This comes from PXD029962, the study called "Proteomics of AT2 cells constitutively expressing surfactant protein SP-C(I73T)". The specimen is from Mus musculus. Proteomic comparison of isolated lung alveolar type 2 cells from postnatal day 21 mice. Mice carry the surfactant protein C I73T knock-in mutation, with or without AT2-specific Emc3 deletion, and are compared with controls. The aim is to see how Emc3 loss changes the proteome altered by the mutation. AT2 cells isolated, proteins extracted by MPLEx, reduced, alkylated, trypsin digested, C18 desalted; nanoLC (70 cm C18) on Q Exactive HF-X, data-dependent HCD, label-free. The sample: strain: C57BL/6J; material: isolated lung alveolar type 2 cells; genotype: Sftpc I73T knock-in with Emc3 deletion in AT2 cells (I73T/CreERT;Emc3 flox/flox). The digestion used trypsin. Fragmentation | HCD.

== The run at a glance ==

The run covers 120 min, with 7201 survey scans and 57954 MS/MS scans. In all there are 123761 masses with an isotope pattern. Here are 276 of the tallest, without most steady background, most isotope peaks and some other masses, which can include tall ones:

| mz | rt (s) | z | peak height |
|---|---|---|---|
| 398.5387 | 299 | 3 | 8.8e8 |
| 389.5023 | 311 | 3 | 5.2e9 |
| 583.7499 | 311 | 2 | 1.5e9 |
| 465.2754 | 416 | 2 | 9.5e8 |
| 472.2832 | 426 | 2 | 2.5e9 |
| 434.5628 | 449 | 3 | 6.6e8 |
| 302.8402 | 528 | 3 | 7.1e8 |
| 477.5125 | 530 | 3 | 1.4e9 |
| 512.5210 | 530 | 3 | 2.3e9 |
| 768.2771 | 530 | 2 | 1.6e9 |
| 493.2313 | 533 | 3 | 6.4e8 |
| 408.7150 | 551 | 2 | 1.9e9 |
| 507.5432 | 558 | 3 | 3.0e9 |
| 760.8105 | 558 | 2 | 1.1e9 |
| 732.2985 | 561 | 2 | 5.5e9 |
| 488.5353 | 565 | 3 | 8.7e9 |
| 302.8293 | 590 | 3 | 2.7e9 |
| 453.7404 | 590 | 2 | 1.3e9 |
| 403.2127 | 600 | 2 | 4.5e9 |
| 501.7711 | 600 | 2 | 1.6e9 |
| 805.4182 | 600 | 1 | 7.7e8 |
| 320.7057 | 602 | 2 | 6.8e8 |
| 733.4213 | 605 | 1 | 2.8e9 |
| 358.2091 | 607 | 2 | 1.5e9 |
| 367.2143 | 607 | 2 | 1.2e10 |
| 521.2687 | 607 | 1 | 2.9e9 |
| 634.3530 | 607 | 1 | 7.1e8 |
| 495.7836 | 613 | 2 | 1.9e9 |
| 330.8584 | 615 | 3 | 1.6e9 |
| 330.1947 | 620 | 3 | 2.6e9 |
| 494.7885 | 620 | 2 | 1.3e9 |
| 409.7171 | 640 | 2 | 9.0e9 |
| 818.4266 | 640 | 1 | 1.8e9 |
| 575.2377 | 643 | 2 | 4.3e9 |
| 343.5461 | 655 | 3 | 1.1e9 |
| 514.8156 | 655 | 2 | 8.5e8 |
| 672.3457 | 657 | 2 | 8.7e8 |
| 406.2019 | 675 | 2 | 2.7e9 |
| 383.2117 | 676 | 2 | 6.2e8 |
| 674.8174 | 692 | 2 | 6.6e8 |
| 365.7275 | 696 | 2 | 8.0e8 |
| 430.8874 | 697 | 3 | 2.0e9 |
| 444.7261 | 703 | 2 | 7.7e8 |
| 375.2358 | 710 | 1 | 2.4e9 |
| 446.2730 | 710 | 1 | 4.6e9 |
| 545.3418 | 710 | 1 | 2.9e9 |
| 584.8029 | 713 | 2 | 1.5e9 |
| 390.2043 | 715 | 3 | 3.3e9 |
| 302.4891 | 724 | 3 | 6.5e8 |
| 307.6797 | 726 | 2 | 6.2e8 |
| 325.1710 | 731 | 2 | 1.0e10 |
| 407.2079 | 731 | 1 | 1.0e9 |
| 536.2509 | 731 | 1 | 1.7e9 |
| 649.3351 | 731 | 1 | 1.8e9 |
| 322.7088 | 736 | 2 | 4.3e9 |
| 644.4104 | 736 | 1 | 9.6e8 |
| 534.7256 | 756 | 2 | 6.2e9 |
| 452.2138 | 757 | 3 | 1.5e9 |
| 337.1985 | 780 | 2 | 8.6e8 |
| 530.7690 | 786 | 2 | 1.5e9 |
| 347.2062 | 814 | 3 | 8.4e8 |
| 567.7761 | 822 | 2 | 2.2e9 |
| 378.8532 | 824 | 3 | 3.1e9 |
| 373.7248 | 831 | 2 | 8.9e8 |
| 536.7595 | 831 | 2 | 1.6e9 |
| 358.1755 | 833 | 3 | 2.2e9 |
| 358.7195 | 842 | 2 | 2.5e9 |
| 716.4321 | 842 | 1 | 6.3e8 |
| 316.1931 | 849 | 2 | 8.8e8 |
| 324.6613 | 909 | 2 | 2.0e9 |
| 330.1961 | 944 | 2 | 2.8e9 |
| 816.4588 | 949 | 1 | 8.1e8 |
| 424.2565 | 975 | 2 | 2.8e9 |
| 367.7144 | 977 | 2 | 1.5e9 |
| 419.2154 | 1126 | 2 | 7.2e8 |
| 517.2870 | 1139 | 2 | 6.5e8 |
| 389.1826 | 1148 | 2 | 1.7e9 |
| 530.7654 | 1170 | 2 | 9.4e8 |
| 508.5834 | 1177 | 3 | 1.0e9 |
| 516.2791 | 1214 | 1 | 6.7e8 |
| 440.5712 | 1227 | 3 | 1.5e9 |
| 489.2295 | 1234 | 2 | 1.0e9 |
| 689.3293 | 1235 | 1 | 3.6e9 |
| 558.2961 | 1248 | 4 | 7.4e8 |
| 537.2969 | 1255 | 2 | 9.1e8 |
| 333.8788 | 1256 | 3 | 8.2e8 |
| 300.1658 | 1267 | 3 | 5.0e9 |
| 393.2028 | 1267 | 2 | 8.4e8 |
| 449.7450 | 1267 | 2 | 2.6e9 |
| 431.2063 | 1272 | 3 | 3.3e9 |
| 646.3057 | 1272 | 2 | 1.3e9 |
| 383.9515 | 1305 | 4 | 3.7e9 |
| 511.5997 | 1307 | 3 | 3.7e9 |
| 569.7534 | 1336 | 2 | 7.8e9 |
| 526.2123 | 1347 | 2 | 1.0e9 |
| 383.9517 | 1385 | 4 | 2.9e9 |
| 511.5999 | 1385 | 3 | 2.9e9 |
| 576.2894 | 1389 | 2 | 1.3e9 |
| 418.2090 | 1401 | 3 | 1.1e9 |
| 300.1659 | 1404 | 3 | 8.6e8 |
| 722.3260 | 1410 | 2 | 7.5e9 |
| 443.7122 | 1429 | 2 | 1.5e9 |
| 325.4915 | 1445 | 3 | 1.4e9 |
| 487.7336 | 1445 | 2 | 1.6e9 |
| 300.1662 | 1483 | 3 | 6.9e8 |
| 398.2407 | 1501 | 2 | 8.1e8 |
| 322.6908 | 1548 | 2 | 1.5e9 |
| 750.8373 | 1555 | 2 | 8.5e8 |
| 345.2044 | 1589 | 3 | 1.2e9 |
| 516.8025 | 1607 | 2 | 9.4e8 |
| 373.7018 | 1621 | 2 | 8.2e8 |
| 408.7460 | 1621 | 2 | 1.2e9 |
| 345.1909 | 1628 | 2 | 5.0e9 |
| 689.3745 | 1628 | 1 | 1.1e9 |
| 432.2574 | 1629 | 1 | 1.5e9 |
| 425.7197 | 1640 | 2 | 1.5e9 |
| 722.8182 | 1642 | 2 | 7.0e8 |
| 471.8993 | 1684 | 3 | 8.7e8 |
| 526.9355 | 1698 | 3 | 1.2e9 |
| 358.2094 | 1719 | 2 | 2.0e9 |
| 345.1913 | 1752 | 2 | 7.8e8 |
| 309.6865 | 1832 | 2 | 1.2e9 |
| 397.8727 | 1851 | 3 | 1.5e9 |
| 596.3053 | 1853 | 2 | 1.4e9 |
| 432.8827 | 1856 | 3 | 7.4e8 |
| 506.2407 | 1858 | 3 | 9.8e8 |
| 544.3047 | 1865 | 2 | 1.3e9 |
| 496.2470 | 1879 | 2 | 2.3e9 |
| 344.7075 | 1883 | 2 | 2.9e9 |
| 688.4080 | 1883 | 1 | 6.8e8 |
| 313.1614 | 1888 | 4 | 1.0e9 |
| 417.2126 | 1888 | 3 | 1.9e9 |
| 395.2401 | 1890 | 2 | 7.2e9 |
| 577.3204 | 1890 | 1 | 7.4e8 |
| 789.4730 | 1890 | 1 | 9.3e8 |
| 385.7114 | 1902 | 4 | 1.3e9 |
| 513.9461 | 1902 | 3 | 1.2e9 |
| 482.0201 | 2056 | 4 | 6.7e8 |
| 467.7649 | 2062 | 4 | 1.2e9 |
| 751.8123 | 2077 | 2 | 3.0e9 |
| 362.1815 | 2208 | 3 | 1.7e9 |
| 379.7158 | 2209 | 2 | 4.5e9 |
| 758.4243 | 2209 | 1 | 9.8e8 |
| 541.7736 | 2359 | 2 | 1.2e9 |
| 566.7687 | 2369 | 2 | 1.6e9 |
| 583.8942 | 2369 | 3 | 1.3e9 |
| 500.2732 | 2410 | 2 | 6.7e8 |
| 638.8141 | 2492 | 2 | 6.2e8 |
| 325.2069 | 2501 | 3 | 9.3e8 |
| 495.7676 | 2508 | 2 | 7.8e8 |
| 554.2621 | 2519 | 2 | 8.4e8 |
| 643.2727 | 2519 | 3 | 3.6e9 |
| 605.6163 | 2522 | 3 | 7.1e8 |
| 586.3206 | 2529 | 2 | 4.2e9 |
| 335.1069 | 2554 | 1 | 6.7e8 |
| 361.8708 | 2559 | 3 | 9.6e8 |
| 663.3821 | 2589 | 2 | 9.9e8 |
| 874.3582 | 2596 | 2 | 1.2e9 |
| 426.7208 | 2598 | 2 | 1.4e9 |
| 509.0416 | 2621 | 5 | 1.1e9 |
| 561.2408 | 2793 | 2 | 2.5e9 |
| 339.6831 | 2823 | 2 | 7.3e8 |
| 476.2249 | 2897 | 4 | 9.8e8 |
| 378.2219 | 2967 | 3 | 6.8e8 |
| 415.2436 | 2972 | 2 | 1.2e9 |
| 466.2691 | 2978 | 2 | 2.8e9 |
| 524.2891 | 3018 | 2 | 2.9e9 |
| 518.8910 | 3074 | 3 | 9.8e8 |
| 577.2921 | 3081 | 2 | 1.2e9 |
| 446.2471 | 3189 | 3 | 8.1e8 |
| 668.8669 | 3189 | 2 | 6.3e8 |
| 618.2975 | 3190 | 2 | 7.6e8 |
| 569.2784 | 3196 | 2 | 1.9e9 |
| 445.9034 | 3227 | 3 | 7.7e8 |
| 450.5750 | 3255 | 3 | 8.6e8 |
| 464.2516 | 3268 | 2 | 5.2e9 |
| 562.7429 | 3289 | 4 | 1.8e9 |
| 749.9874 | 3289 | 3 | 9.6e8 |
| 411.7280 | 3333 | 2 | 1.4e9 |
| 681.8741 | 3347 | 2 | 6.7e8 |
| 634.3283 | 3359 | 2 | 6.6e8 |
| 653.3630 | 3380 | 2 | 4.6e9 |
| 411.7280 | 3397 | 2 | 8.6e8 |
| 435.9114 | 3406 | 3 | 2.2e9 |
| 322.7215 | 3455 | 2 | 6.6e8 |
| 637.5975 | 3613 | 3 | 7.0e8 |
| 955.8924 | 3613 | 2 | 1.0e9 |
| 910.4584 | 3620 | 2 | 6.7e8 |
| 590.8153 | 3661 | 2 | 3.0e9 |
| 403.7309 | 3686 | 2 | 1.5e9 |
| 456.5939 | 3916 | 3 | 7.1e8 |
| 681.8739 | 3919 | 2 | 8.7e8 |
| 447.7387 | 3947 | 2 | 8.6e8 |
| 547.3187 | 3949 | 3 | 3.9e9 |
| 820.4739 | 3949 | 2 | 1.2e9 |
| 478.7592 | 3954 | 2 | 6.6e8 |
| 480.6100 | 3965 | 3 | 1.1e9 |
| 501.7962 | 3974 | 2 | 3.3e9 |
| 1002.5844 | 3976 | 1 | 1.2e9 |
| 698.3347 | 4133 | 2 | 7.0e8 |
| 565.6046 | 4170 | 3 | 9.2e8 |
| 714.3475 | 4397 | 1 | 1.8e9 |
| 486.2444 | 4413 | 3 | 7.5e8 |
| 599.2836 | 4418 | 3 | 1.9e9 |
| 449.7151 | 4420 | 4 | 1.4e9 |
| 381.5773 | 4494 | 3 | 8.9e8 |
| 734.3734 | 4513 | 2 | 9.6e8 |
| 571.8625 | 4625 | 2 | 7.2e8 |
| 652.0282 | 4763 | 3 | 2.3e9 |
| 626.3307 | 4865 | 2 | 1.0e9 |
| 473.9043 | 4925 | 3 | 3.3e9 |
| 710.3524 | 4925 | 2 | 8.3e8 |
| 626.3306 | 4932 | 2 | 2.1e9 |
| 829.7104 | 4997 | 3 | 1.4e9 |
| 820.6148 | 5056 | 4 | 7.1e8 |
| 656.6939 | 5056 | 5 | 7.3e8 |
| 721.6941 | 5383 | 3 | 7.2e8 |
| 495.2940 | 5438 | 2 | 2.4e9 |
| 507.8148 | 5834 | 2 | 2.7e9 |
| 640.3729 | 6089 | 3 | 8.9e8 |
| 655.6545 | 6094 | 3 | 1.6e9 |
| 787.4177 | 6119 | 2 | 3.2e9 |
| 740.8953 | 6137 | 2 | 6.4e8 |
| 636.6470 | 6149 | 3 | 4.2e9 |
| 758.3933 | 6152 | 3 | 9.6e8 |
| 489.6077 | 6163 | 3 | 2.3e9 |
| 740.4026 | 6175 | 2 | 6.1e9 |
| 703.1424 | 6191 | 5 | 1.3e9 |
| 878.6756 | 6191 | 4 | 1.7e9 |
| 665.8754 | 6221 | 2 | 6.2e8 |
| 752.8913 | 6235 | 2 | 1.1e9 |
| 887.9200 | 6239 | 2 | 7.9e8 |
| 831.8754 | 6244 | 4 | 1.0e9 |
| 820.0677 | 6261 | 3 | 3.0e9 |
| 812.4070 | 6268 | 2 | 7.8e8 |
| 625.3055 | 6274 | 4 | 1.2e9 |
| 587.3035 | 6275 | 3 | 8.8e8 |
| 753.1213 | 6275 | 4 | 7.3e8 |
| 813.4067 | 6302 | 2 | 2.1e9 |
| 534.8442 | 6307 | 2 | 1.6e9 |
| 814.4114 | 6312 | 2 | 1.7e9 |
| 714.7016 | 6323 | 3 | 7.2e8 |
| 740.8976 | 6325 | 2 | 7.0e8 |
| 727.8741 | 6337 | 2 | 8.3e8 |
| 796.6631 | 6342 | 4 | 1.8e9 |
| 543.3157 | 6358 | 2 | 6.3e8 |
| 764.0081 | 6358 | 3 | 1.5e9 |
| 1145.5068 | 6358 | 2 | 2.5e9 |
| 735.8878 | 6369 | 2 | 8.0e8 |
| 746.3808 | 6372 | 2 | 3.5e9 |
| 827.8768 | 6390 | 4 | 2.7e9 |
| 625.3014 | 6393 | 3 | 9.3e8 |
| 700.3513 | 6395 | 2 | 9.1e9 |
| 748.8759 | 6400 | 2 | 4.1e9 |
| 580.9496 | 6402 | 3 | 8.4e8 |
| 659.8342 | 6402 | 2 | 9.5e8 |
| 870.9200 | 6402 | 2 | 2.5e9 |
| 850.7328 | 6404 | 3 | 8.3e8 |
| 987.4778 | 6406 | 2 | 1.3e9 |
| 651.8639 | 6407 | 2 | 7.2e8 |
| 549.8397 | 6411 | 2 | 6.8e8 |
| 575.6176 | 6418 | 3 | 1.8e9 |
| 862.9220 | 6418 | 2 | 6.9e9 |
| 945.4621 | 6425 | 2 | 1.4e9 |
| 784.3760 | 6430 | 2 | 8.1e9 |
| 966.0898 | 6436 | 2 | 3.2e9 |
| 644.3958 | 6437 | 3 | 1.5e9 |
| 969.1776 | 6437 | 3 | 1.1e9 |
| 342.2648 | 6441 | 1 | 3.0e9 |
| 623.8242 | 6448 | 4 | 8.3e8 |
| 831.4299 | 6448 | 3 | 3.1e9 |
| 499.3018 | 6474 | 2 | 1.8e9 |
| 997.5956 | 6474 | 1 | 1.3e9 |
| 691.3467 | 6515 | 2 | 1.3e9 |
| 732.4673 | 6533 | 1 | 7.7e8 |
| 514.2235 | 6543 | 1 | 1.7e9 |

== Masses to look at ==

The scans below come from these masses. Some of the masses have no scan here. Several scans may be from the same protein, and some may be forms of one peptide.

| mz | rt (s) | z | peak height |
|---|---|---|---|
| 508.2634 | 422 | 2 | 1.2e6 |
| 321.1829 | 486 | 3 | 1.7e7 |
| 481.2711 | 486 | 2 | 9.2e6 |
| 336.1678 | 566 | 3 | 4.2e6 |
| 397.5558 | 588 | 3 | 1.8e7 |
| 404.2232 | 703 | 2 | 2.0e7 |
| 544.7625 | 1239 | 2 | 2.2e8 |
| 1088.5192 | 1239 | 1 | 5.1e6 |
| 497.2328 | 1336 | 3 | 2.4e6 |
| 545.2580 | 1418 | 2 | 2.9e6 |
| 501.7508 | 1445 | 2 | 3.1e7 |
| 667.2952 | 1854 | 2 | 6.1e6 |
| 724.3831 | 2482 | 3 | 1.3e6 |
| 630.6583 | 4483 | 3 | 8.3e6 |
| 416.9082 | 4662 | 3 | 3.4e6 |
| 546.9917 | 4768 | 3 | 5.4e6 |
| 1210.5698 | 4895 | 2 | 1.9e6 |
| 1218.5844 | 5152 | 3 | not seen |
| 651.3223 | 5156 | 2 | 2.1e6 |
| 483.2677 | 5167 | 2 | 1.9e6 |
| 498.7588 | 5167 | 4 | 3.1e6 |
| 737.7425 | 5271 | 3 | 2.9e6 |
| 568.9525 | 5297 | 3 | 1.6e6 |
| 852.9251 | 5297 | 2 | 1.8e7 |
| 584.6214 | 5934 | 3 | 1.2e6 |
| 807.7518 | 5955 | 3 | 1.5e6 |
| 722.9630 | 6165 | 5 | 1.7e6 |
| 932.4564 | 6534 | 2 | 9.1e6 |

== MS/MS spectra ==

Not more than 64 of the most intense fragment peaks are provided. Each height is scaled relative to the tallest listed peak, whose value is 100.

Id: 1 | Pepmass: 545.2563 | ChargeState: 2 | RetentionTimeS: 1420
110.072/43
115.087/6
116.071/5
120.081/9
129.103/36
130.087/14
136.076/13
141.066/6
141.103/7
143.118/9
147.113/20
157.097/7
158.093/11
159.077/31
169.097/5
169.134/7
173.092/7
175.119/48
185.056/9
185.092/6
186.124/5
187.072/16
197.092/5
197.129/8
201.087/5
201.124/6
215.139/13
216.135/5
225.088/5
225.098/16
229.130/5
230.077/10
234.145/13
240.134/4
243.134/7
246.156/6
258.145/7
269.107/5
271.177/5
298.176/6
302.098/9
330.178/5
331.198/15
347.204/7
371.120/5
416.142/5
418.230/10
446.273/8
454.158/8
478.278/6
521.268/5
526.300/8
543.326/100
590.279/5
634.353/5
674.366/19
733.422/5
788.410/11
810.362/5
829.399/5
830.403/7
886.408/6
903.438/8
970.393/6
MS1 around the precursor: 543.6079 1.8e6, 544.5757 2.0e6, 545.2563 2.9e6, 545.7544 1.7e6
Interpretation: DAN[Deamidated]NMPVTAR
Posterior probability: 98%
Annotated peaks: 175.119 y1, 246.156 y2, 347.204 y3, 446.273 y4, 543.326 y5, 674.366 y6, 788.410 y7, 903.438 y8, 187.072 b2, 302.098 b3, 416.142 b4, 158.093 y1-NH3, 229.130 y2-NH3, 330.178 y3-NH3, 526.300 y5-NH3, 886.408 y8-NH3, 159.077 a2, 169.134 int(PV-CO), 173.092 int(TA), 197.129 int(PV), 201.124 int(VT), 230.077 int(N[Deamidated]N), 298.176 int(PVT)

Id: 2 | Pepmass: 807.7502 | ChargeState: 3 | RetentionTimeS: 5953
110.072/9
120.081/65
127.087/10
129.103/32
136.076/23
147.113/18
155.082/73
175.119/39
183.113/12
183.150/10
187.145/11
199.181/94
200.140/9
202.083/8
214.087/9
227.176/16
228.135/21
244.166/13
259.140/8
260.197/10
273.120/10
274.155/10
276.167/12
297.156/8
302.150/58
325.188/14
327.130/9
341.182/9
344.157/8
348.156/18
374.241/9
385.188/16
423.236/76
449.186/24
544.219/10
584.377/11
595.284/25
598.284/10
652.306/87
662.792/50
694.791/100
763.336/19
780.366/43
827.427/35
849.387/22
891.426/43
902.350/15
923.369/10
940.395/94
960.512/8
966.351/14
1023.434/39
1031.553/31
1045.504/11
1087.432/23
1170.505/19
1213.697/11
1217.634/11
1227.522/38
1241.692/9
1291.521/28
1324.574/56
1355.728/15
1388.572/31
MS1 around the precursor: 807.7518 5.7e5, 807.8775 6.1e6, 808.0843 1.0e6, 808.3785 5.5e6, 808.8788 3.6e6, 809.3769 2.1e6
Interpretation: INSAAFEAVVVTNTIPQEDKM[Oxidation]K
Posterior probability: 60%
Close rivals: something else - 40%
Annotated peaks: 147.113 y1, 891.426 y7, 228.135 b2, 129.103 y1-H2O, 827.427 y7-CH4SO, 652.306 y11-NH3^2, 297.156 b3-H2O, 200.140 a2, 120.081 immonium F
Apparently also in the isolation window: IIPGFM[Oxidation]C[Carbamidomethyl]QGGDFTR (2+, m/z 807.88): 175.119 y1, 227.176 b2, 276.167 y2, 423.236 y3, 595.284 y5, 780.366 y7, 940.395 y8, 1087.432 y9, 1291.521 y11, 1388.572 y12

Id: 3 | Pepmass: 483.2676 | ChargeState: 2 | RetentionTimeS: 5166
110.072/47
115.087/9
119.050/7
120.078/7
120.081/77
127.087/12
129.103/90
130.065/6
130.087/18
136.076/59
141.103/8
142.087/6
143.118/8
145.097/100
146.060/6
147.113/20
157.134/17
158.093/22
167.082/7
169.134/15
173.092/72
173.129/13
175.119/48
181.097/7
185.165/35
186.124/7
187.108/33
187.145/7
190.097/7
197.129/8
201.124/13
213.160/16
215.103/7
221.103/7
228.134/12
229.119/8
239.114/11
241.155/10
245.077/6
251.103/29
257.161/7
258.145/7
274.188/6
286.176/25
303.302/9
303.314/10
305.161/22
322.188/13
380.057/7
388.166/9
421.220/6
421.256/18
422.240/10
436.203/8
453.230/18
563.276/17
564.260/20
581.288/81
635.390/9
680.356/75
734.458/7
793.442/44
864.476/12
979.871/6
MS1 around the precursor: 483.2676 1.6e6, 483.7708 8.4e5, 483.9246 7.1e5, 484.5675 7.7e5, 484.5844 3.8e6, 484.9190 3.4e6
Interpretation: TALVQMFR
Posterior probability: 99%
Annotated peaks: 175.119 y1, 322.188 y2, 453.230 y3, 581.288 y4, 680.356 y5, 793.442 y6, 864.476 y7, 173.092 b2, 286.176 b3, 158.093 y1-NH3, 305.161 y2-NH3, 436.203 y3-NH3, 563.276 y4-H2O, 564.260 y4-NH3, 145.097 a2, 185.165 int(LV-CO), 213.160 int(LV), 228.134 int(VQ), 120.081 immonium F

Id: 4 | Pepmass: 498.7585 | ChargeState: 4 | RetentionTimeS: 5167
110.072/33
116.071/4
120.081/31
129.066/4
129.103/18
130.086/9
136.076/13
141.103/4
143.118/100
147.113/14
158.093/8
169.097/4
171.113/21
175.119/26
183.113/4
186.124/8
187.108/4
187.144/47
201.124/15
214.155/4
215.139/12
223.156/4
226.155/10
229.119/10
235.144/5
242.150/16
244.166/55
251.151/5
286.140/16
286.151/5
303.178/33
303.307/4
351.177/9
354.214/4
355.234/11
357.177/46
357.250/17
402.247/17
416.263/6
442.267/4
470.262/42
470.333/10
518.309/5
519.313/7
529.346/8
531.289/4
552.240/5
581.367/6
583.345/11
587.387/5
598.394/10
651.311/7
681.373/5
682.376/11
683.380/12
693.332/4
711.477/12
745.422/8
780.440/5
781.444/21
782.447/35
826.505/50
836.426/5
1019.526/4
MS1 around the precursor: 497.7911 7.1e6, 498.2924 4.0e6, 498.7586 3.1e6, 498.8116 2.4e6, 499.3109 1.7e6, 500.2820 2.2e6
Interpretation: NVHINDNVLHSAFEVGAR
Posterior probability: 90%
Annotated peaks: 175.119 y1, 303.178 y3, 402.247 y4, 531.289 y5, 836.426 y8, 351.177 b3, 693.332 b6, 1019.526 b9, 158.093 y1-NH3, 286.151 y3-NH3, 186.124 a2, 110.072 immonium H, 120.081 immonium F
Apparently also in the isolation window: AVDLQILPK (2+, m/z 498.81): 147.113 y1, 171.113 b2, 244.166 y2, 286.140 b3, 357.250 y3, 470.333 y4, 598.394 y5, 711.477 y6, 826.505 y7

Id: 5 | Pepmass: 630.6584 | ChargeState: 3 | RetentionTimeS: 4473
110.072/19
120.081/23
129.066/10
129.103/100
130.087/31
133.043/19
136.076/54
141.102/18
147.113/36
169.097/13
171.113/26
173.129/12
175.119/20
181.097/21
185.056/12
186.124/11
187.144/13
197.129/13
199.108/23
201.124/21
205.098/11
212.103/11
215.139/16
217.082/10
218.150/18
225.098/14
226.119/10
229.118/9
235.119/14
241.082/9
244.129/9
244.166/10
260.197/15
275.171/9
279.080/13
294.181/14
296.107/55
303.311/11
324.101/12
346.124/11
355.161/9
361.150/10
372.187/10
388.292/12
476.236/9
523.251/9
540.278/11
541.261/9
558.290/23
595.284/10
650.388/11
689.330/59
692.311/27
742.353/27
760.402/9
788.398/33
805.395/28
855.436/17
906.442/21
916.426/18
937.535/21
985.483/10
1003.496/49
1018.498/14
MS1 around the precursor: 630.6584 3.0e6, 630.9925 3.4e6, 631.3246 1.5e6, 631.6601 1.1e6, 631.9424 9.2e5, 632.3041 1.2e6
Interpretation: [Carbamidomethyl]-KGESVMVVPTLSEEEAK
Posterior probability: 70%
Close rivals: something else - 30%
Annotated peaks: 147.113 y1, 218.150 y2, 476.236 y4, 692.311 y6, 805.395 y7, 906.442 y8, 1003.496 y9, 186.124 b1, 372.187 b3, 558.290 b5, 689.330 b6, 788.398 b7, 129.103 y1-H2O, 130.087 y1-NH3, 201.124 y2-NH3, 985.483 y9-H2O, 226.119 b2-NH3, 355.161 b3-NH3, 540.278 b5-H2O, 541.261 b5-NH3, 760.402 a7, 346.124 int(SEE)

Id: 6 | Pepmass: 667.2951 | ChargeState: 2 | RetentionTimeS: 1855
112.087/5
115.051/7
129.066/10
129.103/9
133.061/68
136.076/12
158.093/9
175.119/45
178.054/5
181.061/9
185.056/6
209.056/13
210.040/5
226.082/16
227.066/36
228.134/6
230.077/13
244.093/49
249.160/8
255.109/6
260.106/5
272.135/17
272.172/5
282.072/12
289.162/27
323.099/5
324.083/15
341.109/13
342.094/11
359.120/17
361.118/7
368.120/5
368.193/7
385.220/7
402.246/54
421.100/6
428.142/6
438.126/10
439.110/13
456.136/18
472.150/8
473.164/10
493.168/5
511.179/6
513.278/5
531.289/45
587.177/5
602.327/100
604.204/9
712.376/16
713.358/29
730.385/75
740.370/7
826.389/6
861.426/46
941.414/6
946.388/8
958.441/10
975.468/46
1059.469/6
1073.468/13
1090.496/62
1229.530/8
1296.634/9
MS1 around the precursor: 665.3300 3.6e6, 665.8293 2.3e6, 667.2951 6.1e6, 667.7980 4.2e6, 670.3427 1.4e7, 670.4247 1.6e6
Interpretation: DQDNMQAELNR
Posterior probability: 99%
Annotated peaks: 175.119 y1, 289.162 y2, 402.246 y3, 531.289 y4, 602.327 y5, 730.385 y6, 861.426 y7, 975.468 y8, 1090.496 y9, 244.093 b2, 359.120 b3, 473.164 b4, 604.204 b5, 158.093 y1-NH3, 272.135 y2-NH3, 385.220 y3-NH3, 513.278 y4-H2O, 712.376 y6-H2O, 713.358 y6-NH3, 958.441 y8-NH3, 1073.468 y9-NH3, 226.082 b2-H2O, 227.066 b2-NH3, 341.109 b3-H2O, 342.094 b3-NH3, 456.136 b4-NH3, 587.177 b5-NH3, 228.134 int(LN), 230.077 int(DN), 260.106 int(MQ), 361.118 int(DNM), 112.087 immonium R-NH3

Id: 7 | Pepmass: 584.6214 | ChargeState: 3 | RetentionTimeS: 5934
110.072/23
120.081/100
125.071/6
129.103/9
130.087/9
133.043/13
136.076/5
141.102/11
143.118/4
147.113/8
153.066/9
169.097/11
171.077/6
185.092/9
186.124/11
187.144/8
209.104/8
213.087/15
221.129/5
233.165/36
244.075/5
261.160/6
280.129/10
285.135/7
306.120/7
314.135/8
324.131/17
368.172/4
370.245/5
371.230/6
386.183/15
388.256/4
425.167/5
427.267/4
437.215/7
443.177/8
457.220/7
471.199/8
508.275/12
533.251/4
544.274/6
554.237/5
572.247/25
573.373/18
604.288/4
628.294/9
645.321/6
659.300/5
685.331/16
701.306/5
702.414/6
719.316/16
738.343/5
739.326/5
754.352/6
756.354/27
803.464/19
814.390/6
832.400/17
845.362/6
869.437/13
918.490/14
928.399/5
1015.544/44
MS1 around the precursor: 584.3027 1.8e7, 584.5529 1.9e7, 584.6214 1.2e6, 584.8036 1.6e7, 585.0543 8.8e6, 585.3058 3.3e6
Interpretation: GIGPSSTDVSEMGTRQK isolated at M+2
Posterior probability: 45%
Close rivals: something else - 55%
Annotated peaks: 147.113 y1, 814.390 b9, 738.343 b15^2, 129.103 y1-H2O, 130.087 y1-NH3, 832.400 y7-NH3, 143.118 a2

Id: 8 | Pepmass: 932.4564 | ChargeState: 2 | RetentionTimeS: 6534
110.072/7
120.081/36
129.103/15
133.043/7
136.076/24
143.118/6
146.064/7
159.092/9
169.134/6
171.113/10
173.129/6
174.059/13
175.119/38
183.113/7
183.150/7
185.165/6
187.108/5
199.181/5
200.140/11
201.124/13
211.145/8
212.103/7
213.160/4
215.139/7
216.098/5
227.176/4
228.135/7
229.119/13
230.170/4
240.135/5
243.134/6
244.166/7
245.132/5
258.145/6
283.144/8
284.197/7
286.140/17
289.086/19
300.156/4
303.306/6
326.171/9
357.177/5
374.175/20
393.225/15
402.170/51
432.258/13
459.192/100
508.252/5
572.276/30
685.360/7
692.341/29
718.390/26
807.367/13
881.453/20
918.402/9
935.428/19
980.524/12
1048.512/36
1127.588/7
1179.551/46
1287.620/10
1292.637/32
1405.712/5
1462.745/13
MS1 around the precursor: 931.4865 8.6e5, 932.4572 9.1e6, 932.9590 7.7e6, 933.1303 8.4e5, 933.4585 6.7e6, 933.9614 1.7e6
Interpretation: [Acetyl]-MDLGLLMLQDMEKER
Posterior probability: 99%
Annotated peaks: 175.119 y1, 432.258 y3, 692.341 y5, 807.367 y6, 935.428 y7, 1048.512 y8, 1179.551 y9, 1292.637 y10, 1405.712 y11, 1462.745 y12, 174.059 b1, 289.086 b2, 402.170 b3, 459.192 b4, 572.276 b5, 685.360 b6, 918.402 y7-NH3, 146.064 a1, 374.175 a3, 143.118 int(LG-CO), 171.113 int(LG), 199.181 int(LL-CO), 201.124 int(DL-CO), 227.176 int(LL), 229.119 int(DL), 240.135 int(EK-H2O), 245.132 int(LM), 258.145 int(EK), 284.197 int(LGL), 286.140 int(DLG), 357.177 int(LQD)

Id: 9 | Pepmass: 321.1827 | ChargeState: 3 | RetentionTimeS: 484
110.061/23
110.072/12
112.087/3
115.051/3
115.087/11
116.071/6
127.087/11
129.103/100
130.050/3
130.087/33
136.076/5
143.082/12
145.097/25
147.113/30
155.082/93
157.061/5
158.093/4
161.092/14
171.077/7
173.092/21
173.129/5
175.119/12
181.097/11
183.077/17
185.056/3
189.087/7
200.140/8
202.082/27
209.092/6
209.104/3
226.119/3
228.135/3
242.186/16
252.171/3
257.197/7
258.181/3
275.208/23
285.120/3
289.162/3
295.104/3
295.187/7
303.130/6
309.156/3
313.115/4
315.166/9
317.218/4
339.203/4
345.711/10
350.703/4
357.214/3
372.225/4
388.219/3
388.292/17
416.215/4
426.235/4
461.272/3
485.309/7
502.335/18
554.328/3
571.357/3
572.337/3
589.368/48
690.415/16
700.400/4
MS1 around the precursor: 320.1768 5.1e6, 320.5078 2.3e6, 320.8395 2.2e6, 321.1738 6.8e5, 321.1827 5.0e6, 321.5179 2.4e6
Interpretation: EAATSNLKK
Posterior probability: 99%
Annotated peaks: 147.113 y1, 275.208 y2, 388.292 y3, 502.335 y4, 589.368 y5, 295.187 y5^2, 690.415 y6, 345.711 y6^2, 129.103 y1-H2O, 130.087 y1-NH3, 257.197 y2-H2O, 258.181 y2-NH3, 485.309 y4-NH3, 571.357 y5-H2O, 572.337 y5-NH3, 372.225 y7-H2O^2, 183.077 b2-H2O, 173.092 a2, 285.120 int(TSN-H2O), 303.130 int(TSN), 315.166 int(SNL), 416.215 int(TSNL)

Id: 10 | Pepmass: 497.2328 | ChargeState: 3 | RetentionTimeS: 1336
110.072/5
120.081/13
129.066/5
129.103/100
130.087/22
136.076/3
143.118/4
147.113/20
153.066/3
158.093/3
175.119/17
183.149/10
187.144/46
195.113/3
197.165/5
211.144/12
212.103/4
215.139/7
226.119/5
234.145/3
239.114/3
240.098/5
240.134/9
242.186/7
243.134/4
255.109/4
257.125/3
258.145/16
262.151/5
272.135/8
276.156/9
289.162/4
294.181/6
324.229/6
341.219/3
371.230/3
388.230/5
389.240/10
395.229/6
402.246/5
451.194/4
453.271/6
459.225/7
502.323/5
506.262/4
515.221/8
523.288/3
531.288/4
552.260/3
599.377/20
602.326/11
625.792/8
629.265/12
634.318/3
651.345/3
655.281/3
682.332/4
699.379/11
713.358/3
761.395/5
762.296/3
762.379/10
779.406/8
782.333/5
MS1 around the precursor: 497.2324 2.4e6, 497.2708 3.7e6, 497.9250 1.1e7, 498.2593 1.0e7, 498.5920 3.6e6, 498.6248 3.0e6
Relative to scan 6, this peptide measures about 156.10 Da heavier. Shared peaks include scan 6's y1, y2, y3, y4 and y5. Shifted by that mass: that scan's b3 to 515.221 (b4 here), b4 to 629.265 (b5 here).
Interpretation: RDQDNMQAELNR
Posterior probability: 90%
Annotated peaks: 175.119 y1, 289.162 y2, 402.246 y3, 531.288 y4, 602.326 y5, 272.135 b2, 515.221 b4, 629.265 b5, 158.093 y1-NH3, 713.358 y6-NH3, 255.109 b2-NH3

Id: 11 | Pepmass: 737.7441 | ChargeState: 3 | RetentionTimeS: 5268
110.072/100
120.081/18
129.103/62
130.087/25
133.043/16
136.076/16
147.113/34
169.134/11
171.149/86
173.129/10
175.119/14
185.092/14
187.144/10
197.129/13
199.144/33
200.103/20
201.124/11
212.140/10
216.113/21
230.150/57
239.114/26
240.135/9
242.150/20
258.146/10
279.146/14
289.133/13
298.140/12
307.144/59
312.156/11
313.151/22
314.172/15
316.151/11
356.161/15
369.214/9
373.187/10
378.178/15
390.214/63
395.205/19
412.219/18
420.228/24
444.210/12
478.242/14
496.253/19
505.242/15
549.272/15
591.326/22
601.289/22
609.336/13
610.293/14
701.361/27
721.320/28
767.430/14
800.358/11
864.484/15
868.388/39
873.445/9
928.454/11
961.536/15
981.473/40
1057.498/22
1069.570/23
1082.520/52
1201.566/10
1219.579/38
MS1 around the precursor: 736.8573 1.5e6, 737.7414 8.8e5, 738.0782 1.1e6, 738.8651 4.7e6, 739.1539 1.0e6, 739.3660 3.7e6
Interpretation: none found

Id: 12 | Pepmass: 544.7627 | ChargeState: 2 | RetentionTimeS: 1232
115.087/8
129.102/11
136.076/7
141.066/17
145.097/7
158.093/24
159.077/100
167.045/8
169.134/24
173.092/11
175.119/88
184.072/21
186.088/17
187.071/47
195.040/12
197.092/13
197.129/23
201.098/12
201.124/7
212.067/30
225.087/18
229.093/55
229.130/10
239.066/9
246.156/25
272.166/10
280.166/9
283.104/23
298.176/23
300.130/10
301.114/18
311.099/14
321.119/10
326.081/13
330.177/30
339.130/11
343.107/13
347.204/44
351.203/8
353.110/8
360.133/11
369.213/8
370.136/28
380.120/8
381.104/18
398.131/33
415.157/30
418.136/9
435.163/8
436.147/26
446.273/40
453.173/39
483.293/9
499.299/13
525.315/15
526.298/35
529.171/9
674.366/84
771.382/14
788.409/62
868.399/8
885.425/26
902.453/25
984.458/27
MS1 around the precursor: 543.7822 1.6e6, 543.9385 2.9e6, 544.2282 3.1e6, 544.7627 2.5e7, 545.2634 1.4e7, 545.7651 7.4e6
Against scan 1, the neutral mass is about 0.99 Da lighter. Recurring here: that scan's b2, y1, y2, y3, y4, y6 and y7. Moved by the same mass: that scan's b3 to 301.114, b4 to 415.157, y8 to 902.453.
Interpretation: DANNMPVTAR
Posterior probability: 99%
Annotated peaks: 175.119 y1, 246.156 y2, 347.204 y3, 446.273 y4, 272.166 y5^2, 674.366 y6, 788.409 y7, 902.453 y8, 187.071 b2, 301.114 b3, 415.157 b4, 158.093 y1-NH3, 229.130 y2-NH3, 330.177 y3-NH3, 525.315 y5-H2O, 526.298 y5-NH3, 771.382 y7-NH3, 885.425 y8-NH3, 283.104 b3-H2O, 398.131 b4-NH3, 529.171 b5-NH3, 159.077 a2, 145.097 int(TA-CO), 169.134 int(PV-CO), 173.092 int(TA), 186.088 int(AN), 197.129 int(PV), 201.098 int(NN-CO), 201.124 int(VT), 229.093 int(NN), 280.166 int(PVT-H2O), 298.176 int(PVT), 300.130 int(ANN), 360.133 int(NNM), 369.213 int(PVTA)

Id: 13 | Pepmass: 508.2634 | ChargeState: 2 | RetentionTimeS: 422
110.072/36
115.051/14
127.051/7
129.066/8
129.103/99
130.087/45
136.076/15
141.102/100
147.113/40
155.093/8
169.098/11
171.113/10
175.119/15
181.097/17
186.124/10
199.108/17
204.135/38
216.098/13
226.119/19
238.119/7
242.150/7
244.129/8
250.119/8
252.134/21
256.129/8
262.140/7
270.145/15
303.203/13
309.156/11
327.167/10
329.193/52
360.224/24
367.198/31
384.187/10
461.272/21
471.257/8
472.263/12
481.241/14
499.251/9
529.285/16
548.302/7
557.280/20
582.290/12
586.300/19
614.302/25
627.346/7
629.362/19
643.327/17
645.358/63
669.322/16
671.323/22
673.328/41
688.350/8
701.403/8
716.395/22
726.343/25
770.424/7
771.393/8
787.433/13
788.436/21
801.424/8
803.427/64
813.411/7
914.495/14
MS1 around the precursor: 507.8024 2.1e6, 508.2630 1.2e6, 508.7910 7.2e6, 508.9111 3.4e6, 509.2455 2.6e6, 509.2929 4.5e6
Interpretation: VDKSAADGPR
Posterior probability: 90%
Annotated peaks: 175.119 y1, 329.193 y3, 586.300 y6, 673.328 y7, 801.424 y8, 669.322 b7-H2O, 726.343 b8-H2O, 499.251 prec-H2O^2

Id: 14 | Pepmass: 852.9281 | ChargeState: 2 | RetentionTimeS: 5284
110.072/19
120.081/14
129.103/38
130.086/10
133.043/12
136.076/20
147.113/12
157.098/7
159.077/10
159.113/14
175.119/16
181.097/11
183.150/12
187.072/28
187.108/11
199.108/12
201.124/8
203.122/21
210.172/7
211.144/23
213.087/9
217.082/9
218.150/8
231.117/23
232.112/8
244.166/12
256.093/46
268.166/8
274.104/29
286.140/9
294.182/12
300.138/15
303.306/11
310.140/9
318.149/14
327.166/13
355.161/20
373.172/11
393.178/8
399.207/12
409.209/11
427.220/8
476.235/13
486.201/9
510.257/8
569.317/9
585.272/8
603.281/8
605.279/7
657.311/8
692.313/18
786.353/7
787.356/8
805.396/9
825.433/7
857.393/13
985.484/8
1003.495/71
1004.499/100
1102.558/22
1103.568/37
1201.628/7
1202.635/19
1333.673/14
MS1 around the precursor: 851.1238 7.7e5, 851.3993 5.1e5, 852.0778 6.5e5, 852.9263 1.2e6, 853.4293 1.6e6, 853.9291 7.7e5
Interpretation: GESVMVVPTLSEEEAK
Posterior probability: 99%
Annotated peaks: 147.113 y1, 218.150 y2, 476.235 y4, 605.279 y5, 692.313 y6, 805.396 y7, 1003.495 y9, 1102.558 y10, 1201.628 y11, 187.072 b2, 274.104 b3, 373.172 b4, 603.281 b6, 129.103 y1-H2O, 130.086 y1-NH3, 201.124 y2-NH3, 985.484 y9-H2O, 256.093 b3-H2O, 355.161 b4-H2O, 486.201 b5-H2O, 585.272 b6-H2O, 159.077 a2, 300.138 int(SVM-H2O), 318.149 int(SVM), 657.311 int(PTLSEE)

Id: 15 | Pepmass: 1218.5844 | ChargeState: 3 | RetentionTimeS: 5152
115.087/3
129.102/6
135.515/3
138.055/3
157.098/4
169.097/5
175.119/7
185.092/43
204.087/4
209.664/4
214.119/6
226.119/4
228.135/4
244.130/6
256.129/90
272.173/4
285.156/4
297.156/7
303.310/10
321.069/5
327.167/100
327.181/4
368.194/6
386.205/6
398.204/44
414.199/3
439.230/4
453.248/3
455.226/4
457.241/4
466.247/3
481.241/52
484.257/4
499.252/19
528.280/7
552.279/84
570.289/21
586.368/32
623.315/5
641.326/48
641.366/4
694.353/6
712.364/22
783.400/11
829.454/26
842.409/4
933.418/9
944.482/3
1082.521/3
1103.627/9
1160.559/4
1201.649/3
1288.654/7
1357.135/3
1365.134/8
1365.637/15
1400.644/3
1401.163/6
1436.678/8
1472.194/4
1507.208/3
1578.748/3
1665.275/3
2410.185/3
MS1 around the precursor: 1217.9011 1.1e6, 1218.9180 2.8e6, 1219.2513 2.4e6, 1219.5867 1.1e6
Interpretation: [Acetyl]-AAAAATAAAAAAPSGGGGGGEEERLEEKSEDQDLQGLR
Posterior probability: 90%
Annotated peaks: 175.119 y1, 586.368 y5, 829.454 y7, 944.482 y8, 1160.559 y10, 1288.654 y11, 1365.134 y26^2, 1400.644 y27^2, 1507.208 y30^2, 185.092 b2, 256.129 b3, 327.167 b4, 398.204 b5, 499.252 b6, 570.289 b7, 641.326 b8, 712.364 b9, 783.400 b10, 481.241 b6-H2O, 552.279 b7-H2O, 623.315 b8-H2O, 694.353 b9-H2O, 157.098 a2, 228.135 a3, 169.097 int(AP), 214.119 int(AAA), 226.119 int(AAT-H2O), 244.130 int(AAT), 285.156 int(AAAA), 414.199 int(DLQG), 528.280 int(EERL), 1365.637 y26^2 iso1

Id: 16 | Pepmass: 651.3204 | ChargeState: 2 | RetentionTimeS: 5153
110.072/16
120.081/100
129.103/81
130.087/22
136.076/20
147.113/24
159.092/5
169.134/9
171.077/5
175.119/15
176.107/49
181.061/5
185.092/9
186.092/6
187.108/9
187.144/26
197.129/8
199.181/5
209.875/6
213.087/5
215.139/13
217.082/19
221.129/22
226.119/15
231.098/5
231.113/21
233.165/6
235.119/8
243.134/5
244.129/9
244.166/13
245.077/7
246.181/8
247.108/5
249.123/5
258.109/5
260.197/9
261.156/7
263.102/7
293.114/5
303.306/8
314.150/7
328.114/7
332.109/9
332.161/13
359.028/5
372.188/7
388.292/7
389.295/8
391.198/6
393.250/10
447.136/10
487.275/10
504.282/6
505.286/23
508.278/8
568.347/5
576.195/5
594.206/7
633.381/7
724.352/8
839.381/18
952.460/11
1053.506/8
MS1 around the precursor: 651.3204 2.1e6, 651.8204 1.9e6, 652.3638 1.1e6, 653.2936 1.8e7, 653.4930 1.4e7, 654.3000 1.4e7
Interpretation: FTTLDTDDFVK
Posterior probability: 99%
Annotated peaks: 147.113 y1, 246.181 y2, 393.250 y3, 508.278 y4, 724.352 y6, 839.381 y7, 952.460 y8, 1053.506 y9, 249.123 b2, 129.103 y1-H2O, 130.087 y1-NH3, 231.113 b2-H2O, 332.161 b3-H2O, 221.129 a2, 332.109 int(DTD), 447.136 int(DTDD), 120.081 immonium F

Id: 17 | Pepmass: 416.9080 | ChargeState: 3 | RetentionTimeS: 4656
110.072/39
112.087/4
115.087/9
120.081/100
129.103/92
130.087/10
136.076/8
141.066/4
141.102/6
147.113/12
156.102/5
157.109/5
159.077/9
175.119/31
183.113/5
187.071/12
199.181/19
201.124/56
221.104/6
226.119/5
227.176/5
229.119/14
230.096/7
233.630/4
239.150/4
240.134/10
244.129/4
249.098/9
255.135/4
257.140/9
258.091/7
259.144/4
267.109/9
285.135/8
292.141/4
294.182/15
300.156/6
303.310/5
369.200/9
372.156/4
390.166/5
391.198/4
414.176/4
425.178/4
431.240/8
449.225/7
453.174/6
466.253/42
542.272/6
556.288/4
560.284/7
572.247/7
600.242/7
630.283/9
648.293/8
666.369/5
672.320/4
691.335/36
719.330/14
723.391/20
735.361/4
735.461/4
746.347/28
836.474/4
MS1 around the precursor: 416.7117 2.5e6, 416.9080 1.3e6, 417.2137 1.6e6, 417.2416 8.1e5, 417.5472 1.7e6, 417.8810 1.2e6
Interpretation: LLDALGSLPGHR
Posterior probability: 99%
Annotated peaks: 175.119 y1, 369.200 y3, 466.253 y4, 233.630 y4^2, 666.369 y6, 723.391 y7, 836.474 y8, 227.176 b2, 157.109 y1-H2O, 449.225 y4-NH3, 199.181 a2, 292.141 int(PGH), 300.156 int(LDA), 110.072 immonium H, 112.087 immonium R-NH3

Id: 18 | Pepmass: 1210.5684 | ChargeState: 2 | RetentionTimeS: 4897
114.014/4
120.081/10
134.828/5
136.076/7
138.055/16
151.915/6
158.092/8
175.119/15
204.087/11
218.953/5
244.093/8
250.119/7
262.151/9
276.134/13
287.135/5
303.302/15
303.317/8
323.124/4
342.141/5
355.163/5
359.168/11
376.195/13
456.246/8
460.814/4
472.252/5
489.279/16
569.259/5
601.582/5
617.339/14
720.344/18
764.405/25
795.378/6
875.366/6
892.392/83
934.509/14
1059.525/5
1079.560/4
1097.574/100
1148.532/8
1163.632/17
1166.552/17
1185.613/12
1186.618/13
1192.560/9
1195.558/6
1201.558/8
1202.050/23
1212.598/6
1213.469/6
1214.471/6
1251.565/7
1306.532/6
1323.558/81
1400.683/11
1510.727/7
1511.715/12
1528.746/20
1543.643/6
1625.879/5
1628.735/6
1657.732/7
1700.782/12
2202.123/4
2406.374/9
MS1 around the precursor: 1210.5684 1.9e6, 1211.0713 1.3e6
Interpretation: ATNYNRGDQSTDYGIFQINSR
Posterior probability: 99%
Annotated peaks: 175.119 y1, 262.151 y2, 376.195 y3, 489.279 y4, 617.339 y5, 764.405 y6, 934.509 y8, 1097.574 y9, 1212.598 y10, 1400.683 y12, 1528.746 y13, 1700.782 y15, 287.135 b3, 720.344 b6, 892.392 b8, 1323.558 b12, 1543.643 b14, 158.092 y1-NH3, 359.168 y3-NH3, 472.252 y4-NH3, 1079.560 y9-H2O, 1510.727 y13-H2O, 1511.715 y13-NH3, 875.366 b8-NH3, 1306.532 b12-NH3, 1201.558 prec-H2O^2, 1202.050 prec-NH3^2, 244.093 int(DQ), 276.134 int(FQ), 120.081 immonium F, 136.076 immonium Y

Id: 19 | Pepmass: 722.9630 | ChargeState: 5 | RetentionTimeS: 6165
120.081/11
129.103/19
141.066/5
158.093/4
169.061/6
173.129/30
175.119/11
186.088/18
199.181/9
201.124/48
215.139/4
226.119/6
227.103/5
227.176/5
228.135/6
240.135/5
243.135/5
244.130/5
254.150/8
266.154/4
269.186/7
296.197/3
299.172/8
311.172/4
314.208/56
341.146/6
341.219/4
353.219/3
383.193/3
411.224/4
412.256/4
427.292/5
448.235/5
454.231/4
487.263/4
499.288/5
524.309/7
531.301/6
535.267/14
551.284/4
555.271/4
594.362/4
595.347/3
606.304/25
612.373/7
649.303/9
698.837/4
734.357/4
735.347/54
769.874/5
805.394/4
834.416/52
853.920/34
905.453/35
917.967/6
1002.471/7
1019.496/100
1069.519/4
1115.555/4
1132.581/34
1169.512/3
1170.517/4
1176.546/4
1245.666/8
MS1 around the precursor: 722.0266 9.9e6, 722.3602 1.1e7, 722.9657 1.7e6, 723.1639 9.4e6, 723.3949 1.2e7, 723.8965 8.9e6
Interpretation: ANLEAFTADKDIAITSDKPAAAVGMAGSFTDAERR
Posterior probability: 90%
Annotated peaks: 175.119 y1, 531.301 y4, 266.154 y4^2, 555.271 y10^2, 649.303 y12^2, 698.837 y13^2, 734.357 y14^2, 769.874 y15^2, 805.394 y16^2, 853.920 y17^2, 917.967 y18^2, 1069.519 y21^2, 186.088 b2, 299.172 b3, 1176.546 b11, 169.061 b2-NH3, 158.093 a2, 120.081 immonium F
Apparently also in the isolation window: SLLINAVEASC[Carbamidomethyl]IR (2+, m/z 723.39): 201.124 b2, 314.208 b3, 427.292 b4, 448.235 y3, 535.267 y4, 606.304 y5, 612.373 b6, 735.347 y6, 834.416 y7, 905.453 y8, 1019.496 y9, 1132.581 y10, 1245.666 y11

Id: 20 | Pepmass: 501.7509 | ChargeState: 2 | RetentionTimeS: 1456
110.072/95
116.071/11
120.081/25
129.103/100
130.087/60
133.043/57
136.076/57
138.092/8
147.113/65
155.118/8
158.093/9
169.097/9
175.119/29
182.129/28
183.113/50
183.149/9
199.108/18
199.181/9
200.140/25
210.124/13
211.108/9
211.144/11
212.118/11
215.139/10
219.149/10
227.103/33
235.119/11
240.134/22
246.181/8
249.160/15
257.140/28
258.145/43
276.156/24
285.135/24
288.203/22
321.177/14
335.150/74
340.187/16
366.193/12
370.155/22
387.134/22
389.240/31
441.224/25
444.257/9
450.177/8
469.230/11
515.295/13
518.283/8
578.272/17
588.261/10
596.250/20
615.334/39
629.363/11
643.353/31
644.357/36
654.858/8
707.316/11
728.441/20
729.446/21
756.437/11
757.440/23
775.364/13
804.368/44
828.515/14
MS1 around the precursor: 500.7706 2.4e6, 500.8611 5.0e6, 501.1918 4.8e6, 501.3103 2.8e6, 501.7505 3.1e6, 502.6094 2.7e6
Interpretation: QVC[Carbamidomethyl]PELEK
Posterior probability: 99%
Annotated peaks: 147.113 y1, 276.156 y2, 389.240 y3, 518.283 y4, 615.334 y5, 775.364 y6, 129.103 y1-H2O, 130.087 y1-NH3, 258.145 y2-H2O, 210.124 b2-H2O, 211.108 b2-NH3, 370.155 b3-H2O, 596.250 b5-H2O, 200.140 a2, 340.187 int(PEL), 387.134 int(C[Carbamidomethyl]PE), 469.230 int(PELE), 133.043 immonium C(cam)
Apparently also in the isolation window: HFVGM[Oxidation]LPEKDC[Carbamidomethyl]R (3+, m/z 502.24): 175.119 y1, 285.135 b2, 335.150 y2, 441.224 b4, 450.177 y3, 578.272 y4, 588.261 b5, 707.316 y5, 804.368 y6

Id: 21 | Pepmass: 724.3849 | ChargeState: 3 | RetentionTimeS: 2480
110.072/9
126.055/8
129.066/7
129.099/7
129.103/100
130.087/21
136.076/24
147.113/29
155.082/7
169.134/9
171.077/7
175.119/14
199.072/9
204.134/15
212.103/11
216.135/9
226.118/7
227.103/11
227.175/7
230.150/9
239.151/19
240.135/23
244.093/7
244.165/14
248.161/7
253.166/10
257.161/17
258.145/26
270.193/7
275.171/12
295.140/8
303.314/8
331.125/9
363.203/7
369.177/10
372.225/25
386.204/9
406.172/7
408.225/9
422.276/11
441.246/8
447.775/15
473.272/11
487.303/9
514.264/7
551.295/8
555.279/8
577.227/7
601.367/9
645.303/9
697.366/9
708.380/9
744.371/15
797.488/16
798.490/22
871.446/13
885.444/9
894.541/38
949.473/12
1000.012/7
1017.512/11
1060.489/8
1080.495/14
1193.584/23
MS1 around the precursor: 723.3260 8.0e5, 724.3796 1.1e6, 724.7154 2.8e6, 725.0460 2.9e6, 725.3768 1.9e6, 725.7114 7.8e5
Interpretation: ESNYTKPGGTLEPPVKTPAGK
Posterior probability: 90%
Annotated peaks: 147.113 y1, 204.134 y2, 275.171 y3, 372.225 y4, 473.272 y5, 601.367 y6, 797.488 y8, 894.541 y9, 447.775 y9^2, 331.125 b3, 129.103 y1-H2O, 130.087 y1-NH3, 257.161 y3-H2O, 258.145 y3-NH3, 199.072 b2-H2O, 577.227 b5-H2O, 212.103 int(PGG), 226.118 int(PAG), 422.276 int(PPVK), 555.279 int(PGGTLE), 136.076 immonium Y

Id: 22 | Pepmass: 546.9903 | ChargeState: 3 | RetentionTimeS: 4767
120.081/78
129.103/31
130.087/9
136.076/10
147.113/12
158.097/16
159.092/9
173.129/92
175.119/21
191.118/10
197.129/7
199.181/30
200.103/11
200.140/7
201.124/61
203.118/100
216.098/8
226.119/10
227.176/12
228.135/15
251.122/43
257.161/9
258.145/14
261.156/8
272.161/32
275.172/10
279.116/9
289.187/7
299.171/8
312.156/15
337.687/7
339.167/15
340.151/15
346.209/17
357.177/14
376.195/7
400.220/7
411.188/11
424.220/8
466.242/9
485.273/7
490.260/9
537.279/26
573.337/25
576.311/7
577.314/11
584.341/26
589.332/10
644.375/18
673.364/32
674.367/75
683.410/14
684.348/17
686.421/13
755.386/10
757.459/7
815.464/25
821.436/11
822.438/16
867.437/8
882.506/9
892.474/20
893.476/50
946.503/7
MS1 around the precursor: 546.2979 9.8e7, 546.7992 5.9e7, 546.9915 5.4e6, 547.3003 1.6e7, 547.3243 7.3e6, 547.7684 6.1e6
Interpretation: KGDALVVAQLAGVQAAK
Posterior probability: 99%
Annotated peaks: 147.113 y1, 289.187 y3, 573.337 y6, 644.375 y7, 757.459 y8, 485.273 b5, 584.341 b6, 683.410 b7, 882.506 b9, 129.103 y1-H2O, 130.087 y1-NH3, 200.140 y2-H2O, 201.124 y2-NH3, 272.161 y3-NH3, 400.220 y4-NH3

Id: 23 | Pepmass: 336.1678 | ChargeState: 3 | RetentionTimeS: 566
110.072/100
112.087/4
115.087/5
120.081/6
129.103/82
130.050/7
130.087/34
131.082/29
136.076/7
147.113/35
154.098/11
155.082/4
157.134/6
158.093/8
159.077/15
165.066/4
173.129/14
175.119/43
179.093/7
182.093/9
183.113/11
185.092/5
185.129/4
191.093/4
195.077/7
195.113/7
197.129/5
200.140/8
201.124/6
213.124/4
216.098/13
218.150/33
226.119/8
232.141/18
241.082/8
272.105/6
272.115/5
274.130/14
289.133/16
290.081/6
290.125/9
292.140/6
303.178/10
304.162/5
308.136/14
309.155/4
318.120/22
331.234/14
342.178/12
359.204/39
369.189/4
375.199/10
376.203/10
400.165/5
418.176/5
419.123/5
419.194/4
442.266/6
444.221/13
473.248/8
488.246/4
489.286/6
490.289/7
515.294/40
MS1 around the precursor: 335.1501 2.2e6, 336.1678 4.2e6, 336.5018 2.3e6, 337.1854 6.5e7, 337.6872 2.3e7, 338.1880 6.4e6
Interpretation: KC[Carbamidomethyl]EEELAK
Posterior probability: 99%
Annotated peaks: 147.113 y1, 218.150 y2, 331.234 y3, 289.133 b2, 418.176 b3, 129.103 y1-H2O, 130.087 y1-NH3, 200.140 y2-H2O, 201.124 y2-NH3, 442.266 y4-H2O, 272.105 b2-NH3, 400.165 b3-H2O

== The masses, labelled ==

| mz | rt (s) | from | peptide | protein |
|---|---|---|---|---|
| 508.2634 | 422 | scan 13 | VDKSAADGPR | Farsa |
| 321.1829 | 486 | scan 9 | EAATSNLKK | Ppp2r1a |
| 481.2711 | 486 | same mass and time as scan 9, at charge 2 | EAATSNLKK | Ppp2r1a |
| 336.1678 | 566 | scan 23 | KC[Carbamidomethyl]EEELAK | Kif5b |
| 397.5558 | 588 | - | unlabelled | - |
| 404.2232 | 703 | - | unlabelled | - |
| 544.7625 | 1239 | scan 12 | DANNMPVTAR | a variant or close relative of Prdx6 |
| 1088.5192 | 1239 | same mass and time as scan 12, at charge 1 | DANNMPVTAR | a variant or close relative of Prdx6 |
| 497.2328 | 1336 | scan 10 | RDQDNMQAELNR | Kif5b |
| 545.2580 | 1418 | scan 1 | DAN[Deamidated]NMPVTAR | a variant or close relative of Prdx6 |
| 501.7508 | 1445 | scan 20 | QVC[Carbamidomethyl]PELEK | Acsf2 |
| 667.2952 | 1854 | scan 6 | DQDNMQAELNR | Kif5b |
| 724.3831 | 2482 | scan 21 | ESNYTKPGGTLEPPVKTPAGK | Nit1 |
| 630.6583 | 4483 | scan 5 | [Carbamidomethyl]-KGESVMVVPTLSEEEAK (uncertain) | Prdx6, if the peptide is right |
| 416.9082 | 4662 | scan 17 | LLDALGSLPGHR | Mab21l4 |
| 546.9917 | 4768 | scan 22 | KGDALVVAQLAGVQAAK | Mocs1 |
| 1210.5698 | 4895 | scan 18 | ATNYNRGDQSTDYGIFQINSR | Lyz2 |
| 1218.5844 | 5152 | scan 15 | [Acetyl]-AAAAATAAAAAAPSGGGGGGEEERLEEKSEDQDLQGLR | Mecp2 (or a close relative) |
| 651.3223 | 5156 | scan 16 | FTTLDTDDFVK | Ttc7a |
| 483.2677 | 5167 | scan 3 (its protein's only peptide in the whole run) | TALVQMFR | Ift27 (rests on one peptide) |
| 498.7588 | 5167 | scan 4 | NVHINDNVLHSAFEVGAR | Gfus |
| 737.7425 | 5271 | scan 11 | unlabelled | - |
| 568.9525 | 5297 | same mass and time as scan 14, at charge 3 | GESVMVVPTLSEEEAK | Prdx6 |
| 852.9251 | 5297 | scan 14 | GESVMVVPTLSEEEAK | Prdx6 |
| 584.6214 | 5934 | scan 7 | GIGPSSTDVSEMGTRQK isolated at M+2 (only a guess) | Fsip2, if the peptide is right |
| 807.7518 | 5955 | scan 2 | INSAAFEAVVVTNTIPQEDKM[Oxidation]K (uncertain) | Prps2, if the peptide is right |
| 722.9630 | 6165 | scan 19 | ANLEAFTADKDIAITSDKPAAAVGMAGSFTDAERR | Kif5b |
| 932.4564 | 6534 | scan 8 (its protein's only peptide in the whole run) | [Acetyl]-MDLGLLMLQDMEKER | Renbp (rests on one peptide) |

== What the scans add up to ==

- Scans 1, 12 and 14: 2 peptides of Peroxiredoxin-6 (Prdx6, O08709) or of its close relatives. Scan 5 may belong here too.
- Scans 6, 10, 19 and 23: 4 peptides of Kinesin-1 heavy chain (Kif5b, Q61768). These scans cover residues 385-427 and 465-476 of its 963 residues.